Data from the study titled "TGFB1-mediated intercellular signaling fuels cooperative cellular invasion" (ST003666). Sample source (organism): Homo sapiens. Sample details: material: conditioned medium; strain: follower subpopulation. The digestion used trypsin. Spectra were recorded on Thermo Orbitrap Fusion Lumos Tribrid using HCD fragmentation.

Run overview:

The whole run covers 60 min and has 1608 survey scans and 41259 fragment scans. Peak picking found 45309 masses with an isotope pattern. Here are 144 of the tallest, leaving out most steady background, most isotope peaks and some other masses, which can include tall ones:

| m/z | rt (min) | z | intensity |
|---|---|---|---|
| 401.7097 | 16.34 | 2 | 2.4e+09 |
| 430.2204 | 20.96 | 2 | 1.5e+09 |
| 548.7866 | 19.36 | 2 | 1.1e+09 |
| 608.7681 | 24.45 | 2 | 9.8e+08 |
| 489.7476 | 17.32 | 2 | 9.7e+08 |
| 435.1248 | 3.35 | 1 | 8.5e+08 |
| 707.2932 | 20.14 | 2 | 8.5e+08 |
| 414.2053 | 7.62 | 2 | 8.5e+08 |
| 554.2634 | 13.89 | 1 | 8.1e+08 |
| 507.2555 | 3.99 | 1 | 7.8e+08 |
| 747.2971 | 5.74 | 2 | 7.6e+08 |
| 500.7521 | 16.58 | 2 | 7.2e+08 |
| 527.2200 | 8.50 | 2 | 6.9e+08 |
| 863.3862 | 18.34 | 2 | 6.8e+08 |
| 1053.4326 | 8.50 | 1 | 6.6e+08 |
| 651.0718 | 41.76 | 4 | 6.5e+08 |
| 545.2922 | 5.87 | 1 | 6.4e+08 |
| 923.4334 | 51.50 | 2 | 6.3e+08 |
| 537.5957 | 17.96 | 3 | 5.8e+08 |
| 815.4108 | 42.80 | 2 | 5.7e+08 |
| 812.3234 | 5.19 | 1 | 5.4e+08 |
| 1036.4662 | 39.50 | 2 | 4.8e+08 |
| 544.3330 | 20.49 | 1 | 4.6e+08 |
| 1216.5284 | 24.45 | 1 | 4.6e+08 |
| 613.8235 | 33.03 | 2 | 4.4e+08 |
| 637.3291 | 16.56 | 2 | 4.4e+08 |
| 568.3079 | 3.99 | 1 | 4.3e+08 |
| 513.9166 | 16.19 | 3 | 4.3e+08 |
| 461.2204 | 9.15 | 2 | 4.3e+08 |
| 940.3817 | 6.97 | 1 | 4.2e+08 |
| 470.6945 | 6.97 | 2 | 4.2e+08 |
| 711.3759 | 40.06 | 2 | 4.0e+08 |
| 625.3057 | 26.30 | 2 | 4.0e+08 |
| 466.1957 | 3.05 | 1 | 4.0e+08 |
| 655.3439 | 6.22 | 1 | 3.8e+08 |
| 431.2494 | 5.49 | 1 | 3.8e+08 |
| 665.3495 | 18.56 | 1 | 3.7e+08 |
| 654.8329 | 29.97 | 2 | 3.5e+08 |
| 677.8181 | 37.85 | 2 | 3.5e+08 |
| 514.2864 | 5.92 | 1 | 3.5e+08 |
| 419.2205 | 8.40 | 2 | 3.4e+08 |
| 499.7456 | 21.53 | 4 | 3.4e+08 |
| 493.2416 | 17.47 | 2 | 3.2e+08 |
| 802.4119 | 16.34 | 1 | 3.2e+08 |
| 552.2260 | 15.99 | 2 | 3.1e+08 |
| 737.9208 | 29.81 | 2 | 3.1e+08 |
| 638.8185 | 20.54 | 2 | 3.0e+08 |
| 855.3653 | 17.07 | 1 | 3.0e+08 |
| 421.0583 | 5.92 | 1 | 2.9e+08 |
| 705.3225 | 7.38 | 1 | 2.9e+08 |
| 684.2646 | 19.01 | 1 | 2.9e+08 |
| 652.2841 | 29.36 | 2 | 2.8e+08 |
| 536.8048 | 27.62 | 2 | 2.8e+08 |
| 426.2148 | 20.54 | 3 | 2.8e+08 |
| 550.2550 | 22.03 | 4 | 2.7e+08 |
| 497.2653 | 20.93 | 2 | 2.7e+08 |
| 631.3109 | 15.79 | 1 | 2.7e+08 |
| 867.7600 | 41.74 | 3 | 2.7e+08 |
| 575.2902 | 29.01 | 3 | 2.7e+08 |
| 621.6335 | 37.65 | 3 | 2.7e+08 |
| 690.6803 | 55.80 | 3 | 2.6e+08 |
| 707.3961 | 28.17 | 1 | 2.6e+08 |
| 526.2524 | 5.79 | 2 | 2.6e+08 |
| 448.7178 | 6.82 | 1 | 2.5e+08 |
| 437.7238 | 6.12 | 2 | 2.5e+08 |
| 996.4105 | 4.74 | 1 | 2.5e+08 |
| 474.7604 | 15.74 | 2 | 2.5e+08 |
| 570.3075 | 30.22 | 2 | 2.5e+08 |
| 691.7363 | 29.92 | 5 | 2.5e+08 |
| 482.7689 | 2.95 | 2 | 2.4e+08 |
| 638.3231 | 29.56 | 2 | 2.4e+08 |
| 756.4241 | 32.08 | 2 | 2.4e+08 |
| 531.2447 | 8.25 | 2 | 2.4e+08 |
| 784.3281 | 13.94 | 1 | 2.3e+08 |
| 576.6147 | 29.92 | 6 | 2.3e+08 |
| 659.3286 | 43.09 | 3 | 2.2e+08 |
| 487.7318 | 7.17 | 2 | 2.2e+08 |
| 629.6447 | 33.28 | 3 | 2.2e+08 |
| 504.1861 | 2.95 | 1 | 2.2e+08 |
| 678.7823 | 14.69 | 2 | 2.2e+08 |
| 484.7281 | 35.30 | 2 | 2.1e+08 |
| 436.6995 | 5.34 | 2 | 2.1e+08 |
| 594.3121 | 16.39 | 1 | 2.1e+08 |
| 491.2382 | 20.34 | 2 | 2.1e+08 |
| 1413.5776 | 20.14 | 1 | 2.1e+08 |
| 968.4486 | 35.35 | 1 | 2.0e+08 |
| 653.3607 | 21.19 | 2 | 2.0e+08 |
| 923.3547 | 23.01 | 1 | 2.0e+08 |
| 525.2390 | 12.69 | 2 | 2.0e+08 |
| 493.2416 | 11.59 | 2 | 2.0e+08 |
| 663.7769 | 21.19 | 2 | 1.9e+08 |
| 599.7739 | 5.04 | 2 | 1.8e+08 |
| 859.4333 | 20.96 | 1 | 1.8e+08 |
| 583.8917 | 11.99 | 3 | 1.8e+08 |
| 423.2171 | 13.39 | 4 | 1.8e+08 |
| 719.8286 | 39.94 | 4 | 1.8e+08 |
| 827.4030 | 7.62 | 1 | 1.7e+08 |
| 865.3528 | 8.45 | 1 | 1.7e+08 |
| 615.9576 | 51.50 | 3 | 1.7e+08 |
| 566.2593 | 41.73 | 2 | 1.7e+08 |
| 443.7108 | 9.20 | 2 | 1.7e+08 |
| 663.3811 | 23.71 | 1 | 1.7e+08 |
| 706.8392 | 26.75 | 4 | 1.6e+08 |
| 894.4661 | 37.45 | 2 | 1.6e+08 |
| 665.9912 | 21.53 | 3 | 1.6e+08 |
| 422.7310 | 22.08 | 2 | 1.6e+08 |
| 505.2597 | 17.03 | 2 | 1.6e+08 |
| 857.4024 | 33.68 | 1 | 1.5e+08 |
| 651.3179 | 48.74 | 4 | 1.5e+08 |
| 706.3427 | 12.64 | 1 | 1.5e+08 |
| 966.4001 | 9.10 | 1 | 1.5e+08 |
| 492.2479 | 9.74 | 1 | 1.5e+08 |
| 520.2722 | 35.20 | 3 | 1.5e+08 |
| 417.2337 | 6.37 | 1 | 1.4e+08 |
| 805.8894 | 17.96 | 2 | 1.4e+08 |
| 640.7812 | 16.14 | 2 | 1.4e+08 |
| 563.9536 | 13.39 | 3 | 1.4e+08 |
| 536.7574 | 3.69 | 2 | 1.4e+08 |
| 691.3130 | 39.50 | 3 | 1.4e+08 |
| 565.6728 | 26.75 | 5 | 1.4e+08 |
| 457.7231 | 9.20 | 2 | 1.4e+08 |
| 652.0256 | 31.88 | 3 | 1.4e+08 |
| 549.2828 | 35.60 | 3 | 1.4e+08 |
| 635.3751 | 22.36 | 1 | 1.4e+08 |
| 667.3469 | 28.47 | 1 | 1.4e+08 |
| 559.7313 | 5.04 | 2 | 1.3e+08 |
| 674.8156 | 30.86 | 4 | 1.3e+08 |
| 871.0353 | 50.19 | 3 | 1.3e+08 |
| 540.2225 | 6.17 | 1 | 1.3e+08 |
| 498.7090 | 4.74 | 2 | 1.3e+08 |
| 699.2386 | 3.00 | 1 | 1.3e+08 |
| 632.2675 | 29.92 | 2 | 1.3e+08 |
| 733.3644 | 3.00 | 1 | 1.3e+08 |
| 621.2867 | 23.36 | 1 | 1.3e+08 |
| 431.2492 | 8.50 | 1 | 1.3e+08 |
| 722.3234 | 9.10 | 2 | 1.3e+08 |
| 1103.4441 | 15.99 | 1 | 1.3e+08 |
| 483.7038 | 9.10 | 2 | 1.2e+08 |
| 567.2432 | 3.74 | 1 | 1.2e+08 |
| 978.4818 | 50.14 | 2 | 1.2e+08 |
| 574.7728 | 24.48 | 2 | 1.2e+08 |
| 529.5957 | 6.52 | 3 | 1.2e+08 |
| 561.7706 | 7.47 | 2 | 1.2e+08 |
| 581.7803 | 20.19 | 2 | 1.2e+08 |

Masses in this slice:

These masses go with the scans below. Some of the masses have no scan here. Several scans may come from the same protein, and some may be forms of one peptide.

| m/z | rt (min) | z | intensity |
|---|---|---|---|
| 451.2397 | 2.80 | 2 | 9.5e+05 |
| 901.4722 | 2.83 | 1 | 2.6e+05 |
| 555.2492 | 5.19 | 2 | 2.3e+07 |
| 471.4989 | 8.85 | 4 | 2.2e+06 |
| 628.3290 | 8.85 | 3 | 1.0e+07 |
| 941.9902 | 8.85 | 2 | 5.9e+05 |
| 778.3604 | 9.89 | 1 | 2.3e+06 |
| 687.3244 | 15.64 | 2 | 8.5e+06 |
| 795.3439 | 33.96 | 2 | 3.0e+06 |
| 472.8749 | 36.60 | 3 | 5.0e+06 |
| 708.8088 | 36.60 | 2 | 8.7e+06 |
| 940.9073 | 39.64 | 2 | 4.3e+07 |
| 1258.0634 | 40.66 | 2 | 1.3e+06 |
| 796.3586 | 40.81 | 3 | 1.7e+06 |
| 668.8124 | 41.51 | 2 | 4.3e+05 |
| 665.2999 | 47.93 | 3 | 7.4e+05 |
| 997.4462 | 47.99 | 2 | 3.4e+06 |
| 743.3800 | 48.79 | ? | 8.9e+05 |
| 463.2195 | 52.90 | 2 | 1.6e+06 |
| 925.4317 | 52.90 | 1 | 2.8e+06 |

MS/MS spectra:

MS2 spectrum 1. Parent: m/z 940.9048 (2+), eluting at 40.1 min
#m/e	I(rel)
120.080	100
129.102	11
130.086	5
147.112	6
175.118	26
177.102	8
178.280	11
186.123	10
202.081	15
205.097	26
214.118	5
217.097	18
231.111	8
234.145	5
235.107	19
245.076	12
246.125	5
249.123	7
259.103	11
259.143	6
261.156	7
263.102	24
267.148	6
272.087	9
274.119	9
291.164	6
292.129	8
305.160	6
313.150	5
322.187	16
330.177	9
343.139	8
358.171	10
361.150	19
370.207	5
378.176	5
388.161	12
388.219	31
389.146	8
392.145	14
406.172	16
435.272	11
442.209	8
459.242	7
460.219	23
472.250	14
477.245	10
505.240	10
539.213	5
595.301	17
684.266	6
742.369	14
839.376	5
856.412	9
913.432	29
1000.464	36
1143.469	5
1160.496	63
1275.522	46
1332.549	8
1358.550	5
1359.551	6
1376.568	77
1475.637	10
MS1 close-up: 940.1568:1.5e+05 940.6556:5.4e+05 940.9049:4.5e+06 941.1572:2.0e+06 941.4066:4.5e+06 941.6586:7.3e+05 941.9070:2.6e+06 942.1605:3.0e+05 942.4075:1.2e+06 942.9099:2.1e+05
Possible identities: {"FGSNVTDC(+57.02)SGNFC(+57.02)LFR": "near certain, 99%"}
From: Serotransferrin (TF, P02787)
Explained peaks: 120.080 is imm. F; 1376.568 is y11; 1160.496 is y9; 1275.522 is y10; 1000.464 is y8; 913.432 is y7; 175.118 is y1; 205.097 is b2; 595.301 is y4; 322.187 is y2; 406.172 is b4; 202.081 is internal SN; 742.369 is y5; 388.161 is b4-H2O; 435.272 is y3; 259.103 is internal GSN; 477.245 is a5; 186.123 is internal NV-CO; 505.240 is b5; 1475.637 is y12; 358.171 is internal GSNV; 856.412 is y6; 274.119 is b3-H2O; 177.102 is a2; 292.129 is b3; 389.146 is b4-NH3; 1359.551 is y11-NH3; 305.160 is y2-NH3; 1143.469 is y9-NH3; 214.118 is internal NV; 1358.550 is y11-H2O; 378.176 is a4

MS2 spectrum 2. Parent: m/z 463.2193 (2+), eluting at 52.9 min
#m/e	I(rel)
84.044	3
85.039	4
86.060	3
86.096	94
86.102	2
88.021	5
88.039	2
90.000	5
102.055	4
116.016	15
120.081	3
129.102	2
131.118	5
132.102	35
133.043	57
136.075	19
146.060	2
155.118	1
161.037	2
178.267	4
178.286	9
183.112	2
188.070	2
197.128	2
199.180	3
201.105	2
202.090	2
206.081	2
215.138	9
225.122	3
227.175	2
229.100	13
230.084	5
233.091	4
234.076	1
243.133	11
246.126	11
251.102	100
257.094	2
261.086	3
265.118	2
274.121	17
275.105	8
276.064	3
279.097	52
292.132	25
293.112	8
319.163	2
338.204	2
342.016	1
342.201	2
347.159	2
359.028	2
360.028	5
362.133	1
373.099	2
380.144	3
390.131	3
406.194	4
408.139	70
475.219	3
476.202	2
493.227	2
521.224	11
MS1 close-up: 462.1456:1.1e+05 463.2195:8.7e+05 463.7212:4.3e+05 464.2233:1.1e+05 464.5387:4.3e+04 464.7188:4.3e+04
Possible identities: {"DYELLC(+57.02)L": "very likely, 95%"}
From: Serotransferrin (TF, P02787)
Explained peaks: 251.102 is a2; 86.096 is imm. L/I; 408.139 is b3; 133.043 is imm. C(cam); 279.097 is b2; 132.102 is y1; 292.132 is y2; 136.075 is imm. Y; 274.121 is y2-H2O; 521.224 is b4; 243.133 is internal EL; 215.138 is internal EL-CO; 293.112 is internal YE; 102.055 is imm. E; 406.194 is internal YEL; 380.144 is a3; 199.180 is internal LL-CO; 84.044 is imm. E-H2O; 390.131 is b3-H2O; 225.122 is internal EL-H2O; 261.086 is b2-H2O; 227.175 is internal LL; 265.118 is internal YE-CO; 88.039 is a1; 493.227 is a4

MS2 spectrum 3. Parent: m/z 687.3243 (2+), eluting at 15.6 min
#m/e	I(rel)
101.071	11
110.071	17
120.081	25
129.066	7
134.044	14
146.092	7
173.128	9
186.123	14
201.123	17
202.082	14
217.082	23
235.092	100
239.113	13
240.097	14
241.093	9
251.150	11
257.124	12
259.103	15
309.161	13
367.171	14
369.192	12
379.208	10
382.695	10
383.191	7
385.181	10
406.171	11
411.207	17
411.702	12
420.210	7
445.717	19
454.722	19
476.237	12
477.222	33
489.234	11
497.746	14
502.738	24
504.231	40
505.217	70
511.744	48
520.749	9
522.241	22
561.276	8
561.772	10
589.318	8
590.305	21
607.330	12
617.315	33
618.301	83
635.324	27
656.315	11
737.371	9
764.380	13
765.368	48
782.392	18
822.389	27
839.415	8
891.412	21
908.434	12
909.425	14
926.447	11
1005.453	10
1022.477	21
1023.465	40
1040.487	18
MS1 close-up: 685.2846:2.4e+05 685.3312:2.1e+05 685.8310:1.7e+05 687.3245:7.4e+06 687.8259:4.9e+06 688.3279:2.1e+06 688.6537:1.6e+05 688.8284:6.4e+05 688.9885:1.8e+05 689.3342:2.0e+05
Possible identities: {"QQQHLFGSNVTD": "near certain, 99%"}
From: Serotransferrin (TF, P02787)
Explained peaks: 235.092 is y2; 618.301 is b5-NH3; 505.217 is b4-NH3; 765.368 is b6-NH3; 511.744 is b9-H2O^2+; 504.231 is b4-H2O; 1023.465 is b9-NH3; 617.315 is b5-H2O; 635.324 is b5; 822.389 is b7-NH3; 120.081 is imm. F; 217.082 is y2-H2O; 522.241 is b4; 1022.477 is b9-H2O; 454.722 is b8-H2O^2+; 782.392 is b6; 1040.487 is b9; 201.123 is internal VT; 110.071 is imm. H; 411.207 is b7-H2O^2+; 259.103 is internal GSN; 240.097 is b2-NH3; 367.171 is b3-H2O; 134.044 is y1; 202.082 is internal SN; 909.425 is b8-NH3; 239.113 is b2-H2O; 764.380 is b6-H2O; 607.330 is a5; 257.124 is b2; 908.434 is b8-H2O; 406.171 is internal FGSN; 101.071 is a1; 926.447 is b8; 251.150 is internal HL; 385.181 is b3; 379.208 is internal QHL; 382.695 is b6-H2O^2+; 561.772 is b10-NH3^2+; 520.749 is b9^2+; 173.128 is internal VT-CO; 241.093 is internal GSN-H2O; 561.276 is b10-H2O^2+; 839.415 is b7; 420.210 is b7^2+; 383.191 is b6-NH3^2+

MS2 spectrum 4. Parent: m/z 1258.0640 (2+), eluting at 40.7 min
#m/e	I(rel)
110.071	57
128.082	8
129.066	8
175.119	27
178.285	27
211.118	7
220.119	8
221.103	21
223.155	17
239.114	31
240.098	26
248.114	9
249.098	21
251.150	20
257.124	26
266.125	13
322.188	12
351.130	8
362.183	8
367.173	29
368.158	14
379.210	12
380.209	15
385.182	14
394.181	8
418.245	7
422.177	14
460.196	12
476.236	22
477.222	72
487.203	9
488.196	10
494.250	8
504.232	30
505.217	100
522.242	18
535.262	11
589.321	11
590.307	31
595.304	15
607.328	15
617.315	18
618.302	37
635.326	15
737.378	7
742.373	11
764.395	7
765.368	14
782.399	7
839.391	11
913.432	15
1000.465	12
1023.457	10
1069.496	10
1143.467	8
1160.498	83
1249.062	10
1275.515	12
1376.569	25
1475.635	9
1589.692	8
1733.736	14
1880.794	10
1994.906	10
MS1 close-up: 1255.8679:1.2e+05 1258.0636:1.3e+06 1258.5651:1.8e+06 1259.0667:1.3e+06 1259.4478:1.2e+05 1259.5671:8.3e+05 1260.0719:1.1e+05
Compared with scan 1, this peptide measures about 634.32 Da heavier. Recurring here: that scan's y4, y5, y7, y8, y9, y10, y11 and y12.
Possible identities: {"QQQHLFGSNVTDC(+57.02)SGNFC(+57.02)LFR": "near certain, 99%"}
From: Serotransferrin (TF, P02787)
Explained peaks: 505.217 is b4-NH3; 1160.498 is y9; 110.071 is imm. H; 618.302 is b5-NH3; 239.114 is b2-H2O; 504.232 is b4-H2O; 367.173 is b3-H2O; 175.119 is y1; 257.124 is b2; 240.098 is b2-NH3; 1376.569 is y11; 251.150 is internal HL; 617.315 is b5-H2O; 522.242 is b4; 223.155 is internal HL-CO; 635.326 is b5; 607.328 is a5; 913.432 is y7; 595.304 is y4; 368.158 is b3-NH3; 765.368 is b6-NH3; 385.182 is b3; 1733.736 is y15; 266.125 is internal QH; 322.188 is y2; 1000.465 is y8; 379.210 is internal QHL; 1275.515 is y10; 742.373 is y5; 839.391 is y6-NH3; 1880.794 is y16; 1249.062 is prec-H2O^2+; 1023.457 is b9-NH3; 1475.635 is y12; 394.181 is internal QQH; 494.250 is a4; 1143.467 is y9-NH3; 1589.692 is y13; 418.245 is y3-NH3; 782.399 is b6; 764.395 is b6-H2O

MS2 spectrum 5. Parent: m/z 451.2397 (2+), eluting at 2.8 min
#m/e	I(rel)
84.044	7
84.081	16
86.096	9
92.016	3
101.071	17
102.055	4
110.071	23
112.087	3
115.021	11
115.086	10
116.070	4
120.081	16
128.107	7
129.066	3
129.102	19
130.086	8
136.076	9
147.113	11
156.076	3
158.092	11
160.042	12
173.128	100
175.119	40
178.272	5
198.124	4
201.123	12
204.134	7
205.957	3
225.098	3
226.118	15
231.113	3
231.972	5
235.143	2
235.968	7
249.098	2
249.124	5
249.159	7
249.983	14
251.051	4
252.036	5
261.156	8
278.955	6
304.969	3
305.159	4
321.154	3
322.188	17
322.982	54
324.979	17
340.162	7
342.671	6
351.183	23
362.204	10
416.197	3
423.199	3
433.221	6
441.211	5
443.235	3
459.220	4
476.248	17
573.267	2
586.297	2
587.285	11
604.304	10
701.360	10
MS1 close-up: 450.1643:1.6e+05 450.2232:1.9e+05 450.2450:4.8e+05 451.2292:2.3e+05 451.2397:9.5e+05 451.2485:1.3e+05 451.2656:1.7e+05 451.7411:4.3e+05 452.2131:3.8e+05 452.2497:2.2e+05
Possible identities: {"TVPQNTGGK": "near certain, 99%"}
From: Serotransferrin (TF, P02787)
Explained peaks: 173.128 is a2; 351.183 is y7^2+; 129.102 is y1-H2O; 476.248 is y5; 101.071 is imm. Q; 84.081 is imm. K-NH3; 201.123 is b2; 147.113 is y1; 587.285 is y6-NH3; 701.360 is y7; 604.304 is y6; 362.204 is y4; 130.086 is y1-NH3; 261.156 is y3; 204.134 is y2; 84.044 is imm. Q-NH3; 340.162 is internal PQN; 342.671 is y7-NH3^2+; 441.211 is internal PQNT; 459.220 is y5-NH3; 586.297 is y6-H2O

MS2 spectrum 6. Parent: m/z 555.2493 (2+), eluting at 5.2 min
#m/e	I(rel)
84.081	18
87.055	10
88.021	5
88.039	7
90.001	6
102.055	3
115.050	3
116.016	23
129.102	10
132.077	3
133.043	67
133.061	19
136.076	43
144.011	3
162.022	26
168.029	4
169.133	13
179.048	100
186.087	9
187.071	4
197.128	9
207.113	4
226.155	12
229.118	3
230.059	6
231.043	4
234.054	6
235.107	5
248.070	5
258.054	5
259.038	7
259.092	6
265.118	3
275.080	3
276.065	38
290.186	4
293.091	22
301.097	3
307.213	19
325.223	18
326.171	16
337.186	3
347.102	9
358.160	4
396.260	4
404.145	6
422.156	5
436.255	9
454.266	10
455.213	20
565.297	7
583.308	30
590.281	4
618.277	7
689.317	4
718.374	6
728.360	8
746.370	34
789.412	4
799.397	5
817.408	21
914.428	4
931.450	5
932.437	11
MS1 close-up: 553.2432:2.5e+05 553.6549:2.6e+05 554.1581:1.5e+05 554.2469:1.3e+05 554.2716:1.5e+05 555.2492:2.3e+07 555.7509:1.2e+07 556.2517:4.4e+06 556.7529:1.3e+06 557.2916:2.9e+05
Possible identities: {"KPVEEYANC(+57.02)": "near certain, 99%"}
From: Serotransferrin (TF, P02787)
Explained peaks: 179.048 is y1; 133.043 is imm. C(cam); 136.076 is imm. Y; 276.065 is y2-NH3; 746.370 is b6; 583.308 is b5; 293.091 is y2; 817.408 is b7; 455.213 is internal PVEE; 307.213 is b3-H2O; 84.081 is imm. K-NH3; 325.223 is b3; 326.171 is internal PVE; 169.133 is internal PV-CO; 226.155 is b2; 87.055 is imm. N; 454.266 is b4; 197.128 is internal PV; 347.102 is y3-NH3; 186.087 is internal AN; 436.255 is b4-H2O; 728.360 is b6-H2O; 618.277 is internal PVEEY; 565.297 is b5-H2O; 718.374 is a6; 259.092 is internal EE; 404.145 is internal EEY-H2O; 931.450 is b8; 235.107 is internal YA; 799.397 is b7-H2O; 422.156 is internal EEY; 789.412 is a7; 914.428 is b8-NH3; 207.113 is internal YA-CO; 358.160 is internal VEE; 689.317 is internal PVEEYA; 229.118 is internal VE; 275.080 is y2-H2O; 102.055 is imm. E

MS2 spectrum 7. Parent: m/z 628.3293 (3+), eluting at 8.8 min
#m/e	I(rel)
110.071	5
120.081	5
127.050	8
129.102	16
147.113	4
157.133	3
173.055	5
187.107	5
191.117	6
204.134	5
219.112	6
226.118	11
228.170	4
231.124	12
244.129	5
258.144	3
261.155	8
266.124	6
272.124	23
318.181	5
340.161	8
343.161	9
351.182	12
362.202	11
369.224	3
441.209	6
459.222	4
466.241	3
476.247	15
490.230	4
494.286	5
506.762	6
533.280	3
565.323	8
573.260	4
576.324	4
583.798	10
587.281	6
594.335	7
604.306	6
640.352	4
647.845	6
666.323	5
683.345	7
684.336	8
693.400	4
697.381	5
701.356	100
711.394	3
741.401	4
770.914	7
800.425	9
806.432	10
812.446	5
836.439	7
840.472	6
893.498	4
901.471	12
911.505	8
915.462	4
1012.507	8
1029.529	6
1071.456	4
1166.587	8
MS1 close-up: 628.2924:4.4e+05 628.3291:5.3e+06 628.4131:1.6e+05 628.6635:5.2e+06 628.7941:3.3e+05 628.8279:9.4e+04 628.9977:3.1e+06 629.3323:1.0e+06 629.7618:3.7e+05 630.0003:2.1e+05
Compared with scan 5, the neutral mass is about 981.50 Da heavier. The peaks in common include that scan's y1, y2, y3, y4, y5, y6, y7 and y7^2+.
Possible identities: {"GDVAFVKHQTVPQNTGGK": "near certain, 99%"}
From: Serotransferrin (TF, P02787)
Explained peaks: 701.356 is y7; 272.124 is b3; 129.102 is y1-H2O; 476.247 is y5; 351.182 is y7^2+; 901.471 is y9; 226.118 is internal PQ; 362.202 is y4; 583.798 is y11^2+; 806.432 is y15^2+; 800.425 is y8; 343.161 is b4; 261.155 is y3; 1166.587 is y11; 1012.507 is y10-NH3; 340.161 is internal PQN; 684.336 is y7-NH3; 836.439 is b8-H2O; 770.914 is y14^2+; 683.345 is y7-H2O; 604.306 is y6; 1029.529 is y10; 191.117 is internal AF-CO; 441.209 is internal PQNT; 219.112 is internal AF; 266.124 is internal HQ; 587.281 is y6-NH3; 647.845 is y12^2+; 110.071 is imm. H; 120.081 is imm. F; 187.107 is y2-NH3; 244.129 is a3; 318.181 is internal VAF; 204.134 is y2; 173.055 is b2; 697.381 is y13^2+; 459.222 is y5-NH3; 228.170 is internal VK; 490.230 is b5; 147.113 is y1; 533.280 is b10-H2O^2+; 466.241 is internal HQTV

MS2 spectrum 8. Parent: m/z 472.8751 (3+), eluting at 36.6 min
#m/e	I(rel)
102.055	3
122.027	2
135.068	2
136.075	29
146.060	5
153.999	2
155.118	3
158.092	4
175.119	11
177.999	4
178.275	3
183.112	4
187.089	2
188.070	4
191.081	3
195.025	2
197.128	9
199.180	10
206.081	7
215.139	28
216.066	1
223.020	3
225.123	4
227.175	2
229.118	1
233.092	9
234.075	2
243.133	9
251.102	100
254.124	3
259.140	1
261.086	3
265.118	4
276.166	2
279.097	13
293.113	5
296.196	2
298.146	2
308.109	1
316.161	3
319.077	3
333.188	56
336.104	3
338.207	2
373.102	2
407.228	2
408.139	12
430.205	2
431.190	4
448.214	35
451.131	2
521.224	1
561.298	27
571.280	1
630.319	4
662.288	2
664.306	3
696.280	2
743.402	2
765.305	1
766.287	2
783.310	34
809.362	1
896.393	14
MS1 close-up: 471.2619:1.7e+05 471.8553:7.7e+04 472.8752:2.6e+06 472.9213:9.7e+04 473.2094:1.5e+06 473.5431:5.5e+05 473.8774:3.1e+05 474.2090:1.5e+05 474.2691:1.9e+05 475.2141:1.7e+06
Compared with scan 2, this peptide measures about 491.18 Da heavier. Shared peaks include that scan's b2, b3 and b4. Shifted by that mass: that scan's y2 to 783.310 (y6 here).
Possible identities: {"DYELLC(+119.00)LDGTR": "very likely, 90%"}
From: Serotransferrin (TF, P02787)
Explained peaks: 251.102 is a2; 333.188 is y3; 448.214 is y4; 783.310 is y6; 136.075 is imm. Y; 215.139 is internal EL-CO; 561.298 is y5; 896.393 is y7; 279.097 is b2; 408.139 is b3; 175.119 is y1; 199.180 is internal LL-CO; 243.133 is internal EL; 293.113 is internal YE; 158.092 is y1-NH3; 225.123 is internal EL-H2O; 265.118 is internal YE-CO; 431.190 is y4-NH3; 261.086 is b2-H2O; 336.104 is internal LC(+119.00); 102.055 is imm. E; 316.161 is y3-NH3; 430.205 is y4-H2O; 227.175 is internal LL; 276.166 is y2; 451.131 is internal C(+119.00)LD; 766.287 is y6-NH3; 259.140 is y2-NH3; 229.118 is internal LD; 765.305 is y6-H2O; 521.224 is b4; 308.109 is internal LC(+119.00)-CO

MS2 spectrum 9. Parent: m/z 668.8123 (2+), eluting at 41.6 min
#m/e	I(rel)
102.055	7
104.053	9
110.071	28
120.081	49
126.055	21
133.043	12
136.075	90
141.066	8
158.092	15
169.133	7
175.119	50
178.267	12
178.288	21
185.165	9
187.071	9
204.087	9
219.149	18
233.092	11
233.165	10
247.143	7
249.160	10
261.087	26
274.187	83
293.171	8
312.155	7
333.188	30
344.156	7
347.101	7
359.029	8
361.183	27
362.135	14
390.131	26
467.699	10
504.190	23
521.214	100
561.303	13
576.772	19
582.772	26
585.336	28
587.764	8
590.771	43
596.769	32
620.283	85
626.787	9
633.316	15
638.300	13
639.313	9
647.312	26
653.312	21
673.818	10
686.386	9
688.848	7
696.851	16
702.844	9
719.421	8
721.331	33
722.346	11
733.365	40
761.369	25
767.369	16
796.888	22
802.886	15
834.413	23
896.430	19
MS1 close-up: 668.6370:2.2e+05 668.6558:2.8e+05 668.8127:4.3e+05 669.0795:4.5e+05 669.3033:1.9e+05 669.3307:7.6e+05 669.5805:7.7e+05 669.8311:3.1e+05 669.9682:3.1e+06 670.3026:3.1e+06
Relative to scan 8, the neutral mass is about 79.99 Da lighter. Shared peaks include that scan's y1, y3 and y5.
Possible identities: {"D(-18.01)YELLC(+57.02)LDGTR": "very likely, 85%", "anything else": "long shot, 15%"}
From: Serotransferrin (TF, P02787)
Explained peaks: 136.075 is imm. Y; 175.119 is y1; 721.331 is y6; 333.188 is y3; 390.131 is b3; 261.087 is b2; 834.413 is y7; 158.092 is y1-NH3; 362.135 is a3; 561.303 is y5; 133.043 is imm. C(cam); 233.092 is a2; 102.055 is imm. E

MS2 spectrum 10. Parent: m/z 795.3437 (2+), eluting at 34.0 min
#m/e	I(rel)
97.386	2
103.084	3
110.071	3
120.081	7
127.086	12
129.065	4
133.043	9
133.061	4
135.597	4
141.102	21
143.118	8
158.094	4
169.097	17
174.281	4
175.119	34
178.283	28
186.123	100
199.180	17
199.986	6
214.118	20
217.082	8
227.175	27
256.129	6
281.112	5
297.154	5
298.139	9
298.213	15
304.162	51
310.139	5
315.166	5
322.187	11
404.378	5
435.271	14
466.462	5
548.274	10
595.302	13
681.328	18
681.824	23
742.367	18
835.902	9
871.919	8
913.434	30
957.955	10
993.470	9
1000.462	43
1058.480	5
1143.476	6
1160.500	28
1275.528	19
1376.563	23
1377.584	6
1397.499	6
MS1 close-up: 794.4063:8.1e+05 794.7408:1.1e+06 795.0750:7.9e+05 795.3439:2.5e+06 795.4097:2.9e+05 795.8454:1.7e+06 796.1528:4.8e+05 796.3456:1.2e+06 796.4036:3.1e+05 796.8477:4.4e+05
Compared with scan 1, the neutral mass is about 291.12 Da lighter. Shared peaks include that scan's y3, y4, y5, y7, y8, y9, y10 and y11. Shifted by that mass: that scan's b5 to 214.118 (b2 here).
Possible identities: {"NVTDC(+57.02)SGNFC(+57.02)LFR": "near certain, 99%"}
From: Serotransferrin (TF, P02787)
Explained peaks: 186.123 is a2; 1000.462 is y8; 175.119 is y1; 913.434 is y7; 1160.500 is y9; 1376.563 is y11; 214.118 is b2; 1275.528 is y10; 742.367 is y5; 435.271 is y3; 595.302 is y4; 322.187 is y2; 298.139 is b3-NH3; 133.043 is imm. C(cam); 217.082 is internal TD; 120.081 is imm. F; 1143.476 is y9-NH3; 315.166 is b3; 297.154 is b3-H2O; 158.094 is y1-NH3

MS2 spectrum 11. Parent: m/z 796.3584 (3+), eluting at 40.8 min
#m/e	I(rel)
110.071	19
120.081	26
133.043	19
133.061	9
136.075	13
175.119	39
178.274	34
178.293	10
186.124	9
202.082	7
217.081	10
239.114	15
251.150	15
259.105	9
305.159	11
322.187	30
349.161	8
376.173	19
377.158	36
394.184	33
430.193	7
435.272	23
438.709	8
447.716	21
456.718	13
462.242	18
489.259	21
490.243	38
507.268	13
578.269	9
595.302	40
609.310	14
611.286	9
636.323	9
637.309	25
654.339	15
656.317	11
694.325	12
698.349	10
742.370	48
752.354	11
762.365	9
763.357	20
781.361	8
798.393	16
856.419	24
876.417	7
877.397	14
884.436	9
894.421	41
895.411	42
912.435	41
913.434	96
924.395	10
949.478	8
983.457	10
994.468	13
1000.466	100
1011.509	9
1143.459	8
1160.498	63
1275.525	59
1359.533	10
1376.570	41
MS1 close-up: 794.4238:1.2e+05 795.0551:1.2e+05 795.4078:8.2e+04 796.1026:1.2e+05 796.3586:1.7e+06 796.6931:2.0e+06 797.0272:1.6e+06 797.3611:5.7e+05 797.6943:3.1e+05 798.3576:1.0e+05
Relative to scan 4, the neutral mass is about 128.06 Da lighter. The peaks in common include scan 4's y2, y4, y5, y7, y8, y9, y10 and y11. Shifted by that mass: that scan's b4 to 394.184 (b3 here), b5 to 507.268 (b4 here), b6 to 654.339 (b5 here).
Possible identities: {"QQHLFGSNVTDC(+57.02)SGNFC(+57.02)LFR": "near certain, 99%"}
From: Serotransferrin (TF, P02787)
Explained peaks: 1000.466 is y8; 913.434 is y7; 1160.498 is y9; 1275.525 is y10; 742.370 is y5; 895.411 is b8-NH3; 912.435 is b8; 1376.570 is y11; 894.421 is b8-H2O; 595.302 is y4; 175.119 is y1; 490.243 is b4-NH3; 377.158 is b3-NH3; 394.184 is b3; 322.187 is y2; 120.081 is imm. F; 637.309 is b5-NH3; 856.419 is y6; 435.272 is y3; 447.716 is b8-H2O^2+; 489.259 is b4-H2O; 110.071 is imm. H; 133.043 is imm. C(cam); 376.173 is b3-H2O; 798.393 is b7; 251.150 is internal HL; 239.114 is b2-H2O; 654.339 is b5; 994.468 is b9-NH3; 456.718 is b8^2+; 507.268 is b4; 694.325 is b6-NH3; 305.159 is y2-NH3; 217.081 is internal TD; 1359.533 is y11-NH3; 1011.509 is b9; 636.323 is b5-H2O; 884.436 is a8; 259.105 is internal GSN; 781.361 is b7-NH3; 430.193 is internal NVTD; 202.082 is internal SN

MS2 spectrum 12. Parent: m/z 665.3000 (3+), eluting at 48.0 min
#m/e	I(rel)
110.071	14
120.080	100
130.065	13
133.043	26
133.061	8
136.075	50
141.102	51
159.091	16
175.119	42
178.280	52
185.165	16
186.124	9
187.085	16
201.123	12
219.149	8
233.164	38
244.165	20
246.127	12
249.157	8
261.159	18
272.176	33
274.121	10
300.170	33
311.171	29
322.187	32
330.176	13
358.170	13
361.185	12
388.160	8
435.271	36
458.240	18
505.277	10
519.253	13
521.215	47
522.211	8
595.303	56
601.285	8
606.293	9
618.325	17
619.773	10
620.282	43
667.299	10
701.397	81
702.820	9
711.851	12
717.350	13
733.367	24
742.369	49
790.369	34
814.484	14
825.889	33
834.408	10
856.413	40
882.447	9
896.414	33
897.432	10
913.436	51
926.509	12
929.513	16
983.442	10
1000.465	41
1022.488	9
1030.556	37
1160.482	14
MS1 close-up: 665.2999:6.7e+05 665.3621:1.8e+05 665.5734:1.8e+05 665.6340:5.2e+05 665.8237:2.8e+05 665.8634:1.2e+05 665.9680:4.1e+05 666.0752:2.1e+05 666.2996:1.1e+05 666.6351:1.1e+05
Relative to scan 1, this peptide measures about 113.08 Da heavier. The peaks in common include that scan's y1, y2, y3, y4, y5, y6, y7 and y8. Moved by the same mass: that scan's b4 to 519.253 (b5 here), b5 to 618.325 (b6 here).
Possible identities: {"LFGSNVTDC(+57.02)SGNFC(+57.02)LFR": "near certain, 99%"}
From: Serotransferrin (TF, P02787)
Explained peaks: 120.080 is imm. F; 595.303 is y4; 913.436 is y7; 742.369 is y5; 175.119 is y1; 1000.465 is y8; 856.413 is y6; 233.164 is a2; 435.271 is y3; 300.170 is b3-H2O; 896.414 is y7-NH3; 322.187 is y2; 133.043 is imm. C(cam); 261.159 is b2; 618.325 is b6; 519.253 is b5; 358.170 is internal GSNV; 201.123 is internal VT; 246.127 is internal C(+57.02)L-CO; 274.121 is internal C(+57.02)L; 983.442 is y8-NH3

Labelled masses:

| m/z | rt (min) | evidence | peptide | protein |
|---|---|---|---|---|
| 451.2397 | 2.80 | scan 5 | TVPQNTGGK | TF |
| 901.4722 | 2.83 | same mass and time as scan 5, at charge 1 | TVPQNTGGK | TF |
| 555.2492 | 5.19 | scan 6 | KPVEEYANC(+57.02) | TF |
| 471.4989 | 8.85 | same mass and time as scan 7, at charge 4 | GDVAFVKHQTVPQNTGGK | TF |
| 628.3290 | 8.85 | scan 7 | GDVAFVKHQTVPQNTGGK | TF |
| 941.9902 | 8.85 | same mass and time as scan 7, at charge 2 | GDVAFVKHQTVPQNTGGK | TF |
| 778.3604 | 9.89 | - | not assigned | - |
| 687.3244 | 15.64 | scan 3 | QQQHLFGSNVTD | TF |
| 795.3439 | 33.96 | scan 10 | NVTDC(+57.02)SGNFC(+57.02)LFR | TF |
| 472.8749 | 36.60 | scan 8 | DYELLC(+119.00)LDGTR | TF |
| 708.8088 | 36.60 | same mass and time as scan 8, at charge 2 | DYELLC(+119.00)LDGTR | TF |
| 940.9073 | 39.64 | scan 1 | FGSNVTDC(+57.02)SGNFC(+57.02)LFR | TF |
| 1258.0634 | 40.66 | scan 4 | QQQHLFGSNVTDC(+57.02)SGNFC(+57.02)LFR | TF |
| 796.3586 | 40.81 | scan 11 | QQHLFGSNVTDC(+57.02)SGNFC(+57.02)LFR | TF |
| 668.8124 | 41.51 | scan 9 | D(-18.01)YELLC(+57.02)LDGTR | TF |
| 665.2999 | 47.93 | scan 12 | LFGSNVTDC(+57.02)SGNFC(+57.02)LFR | TF |
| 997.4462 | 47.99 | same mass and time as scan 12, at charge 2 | LFGSNVTDC(+57.02)SGNFC(+57.02)LFR | TF |
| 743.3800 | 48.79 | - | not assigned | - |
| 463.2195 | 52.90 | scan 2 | DYELLC(+57.02)L | TF |
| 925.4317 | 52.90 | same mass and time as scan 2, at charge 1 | DYELLC(+57.02)L | TF |

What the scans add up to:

- Scans 1, 2, 3, 4, 5, 6, 7, 8, 9, 10, 11 and 12: 11 peptides of Serotransferrin (TF, P02787). These scans cover residues 547-564, 577-596 and 622-642 of its 698 residues.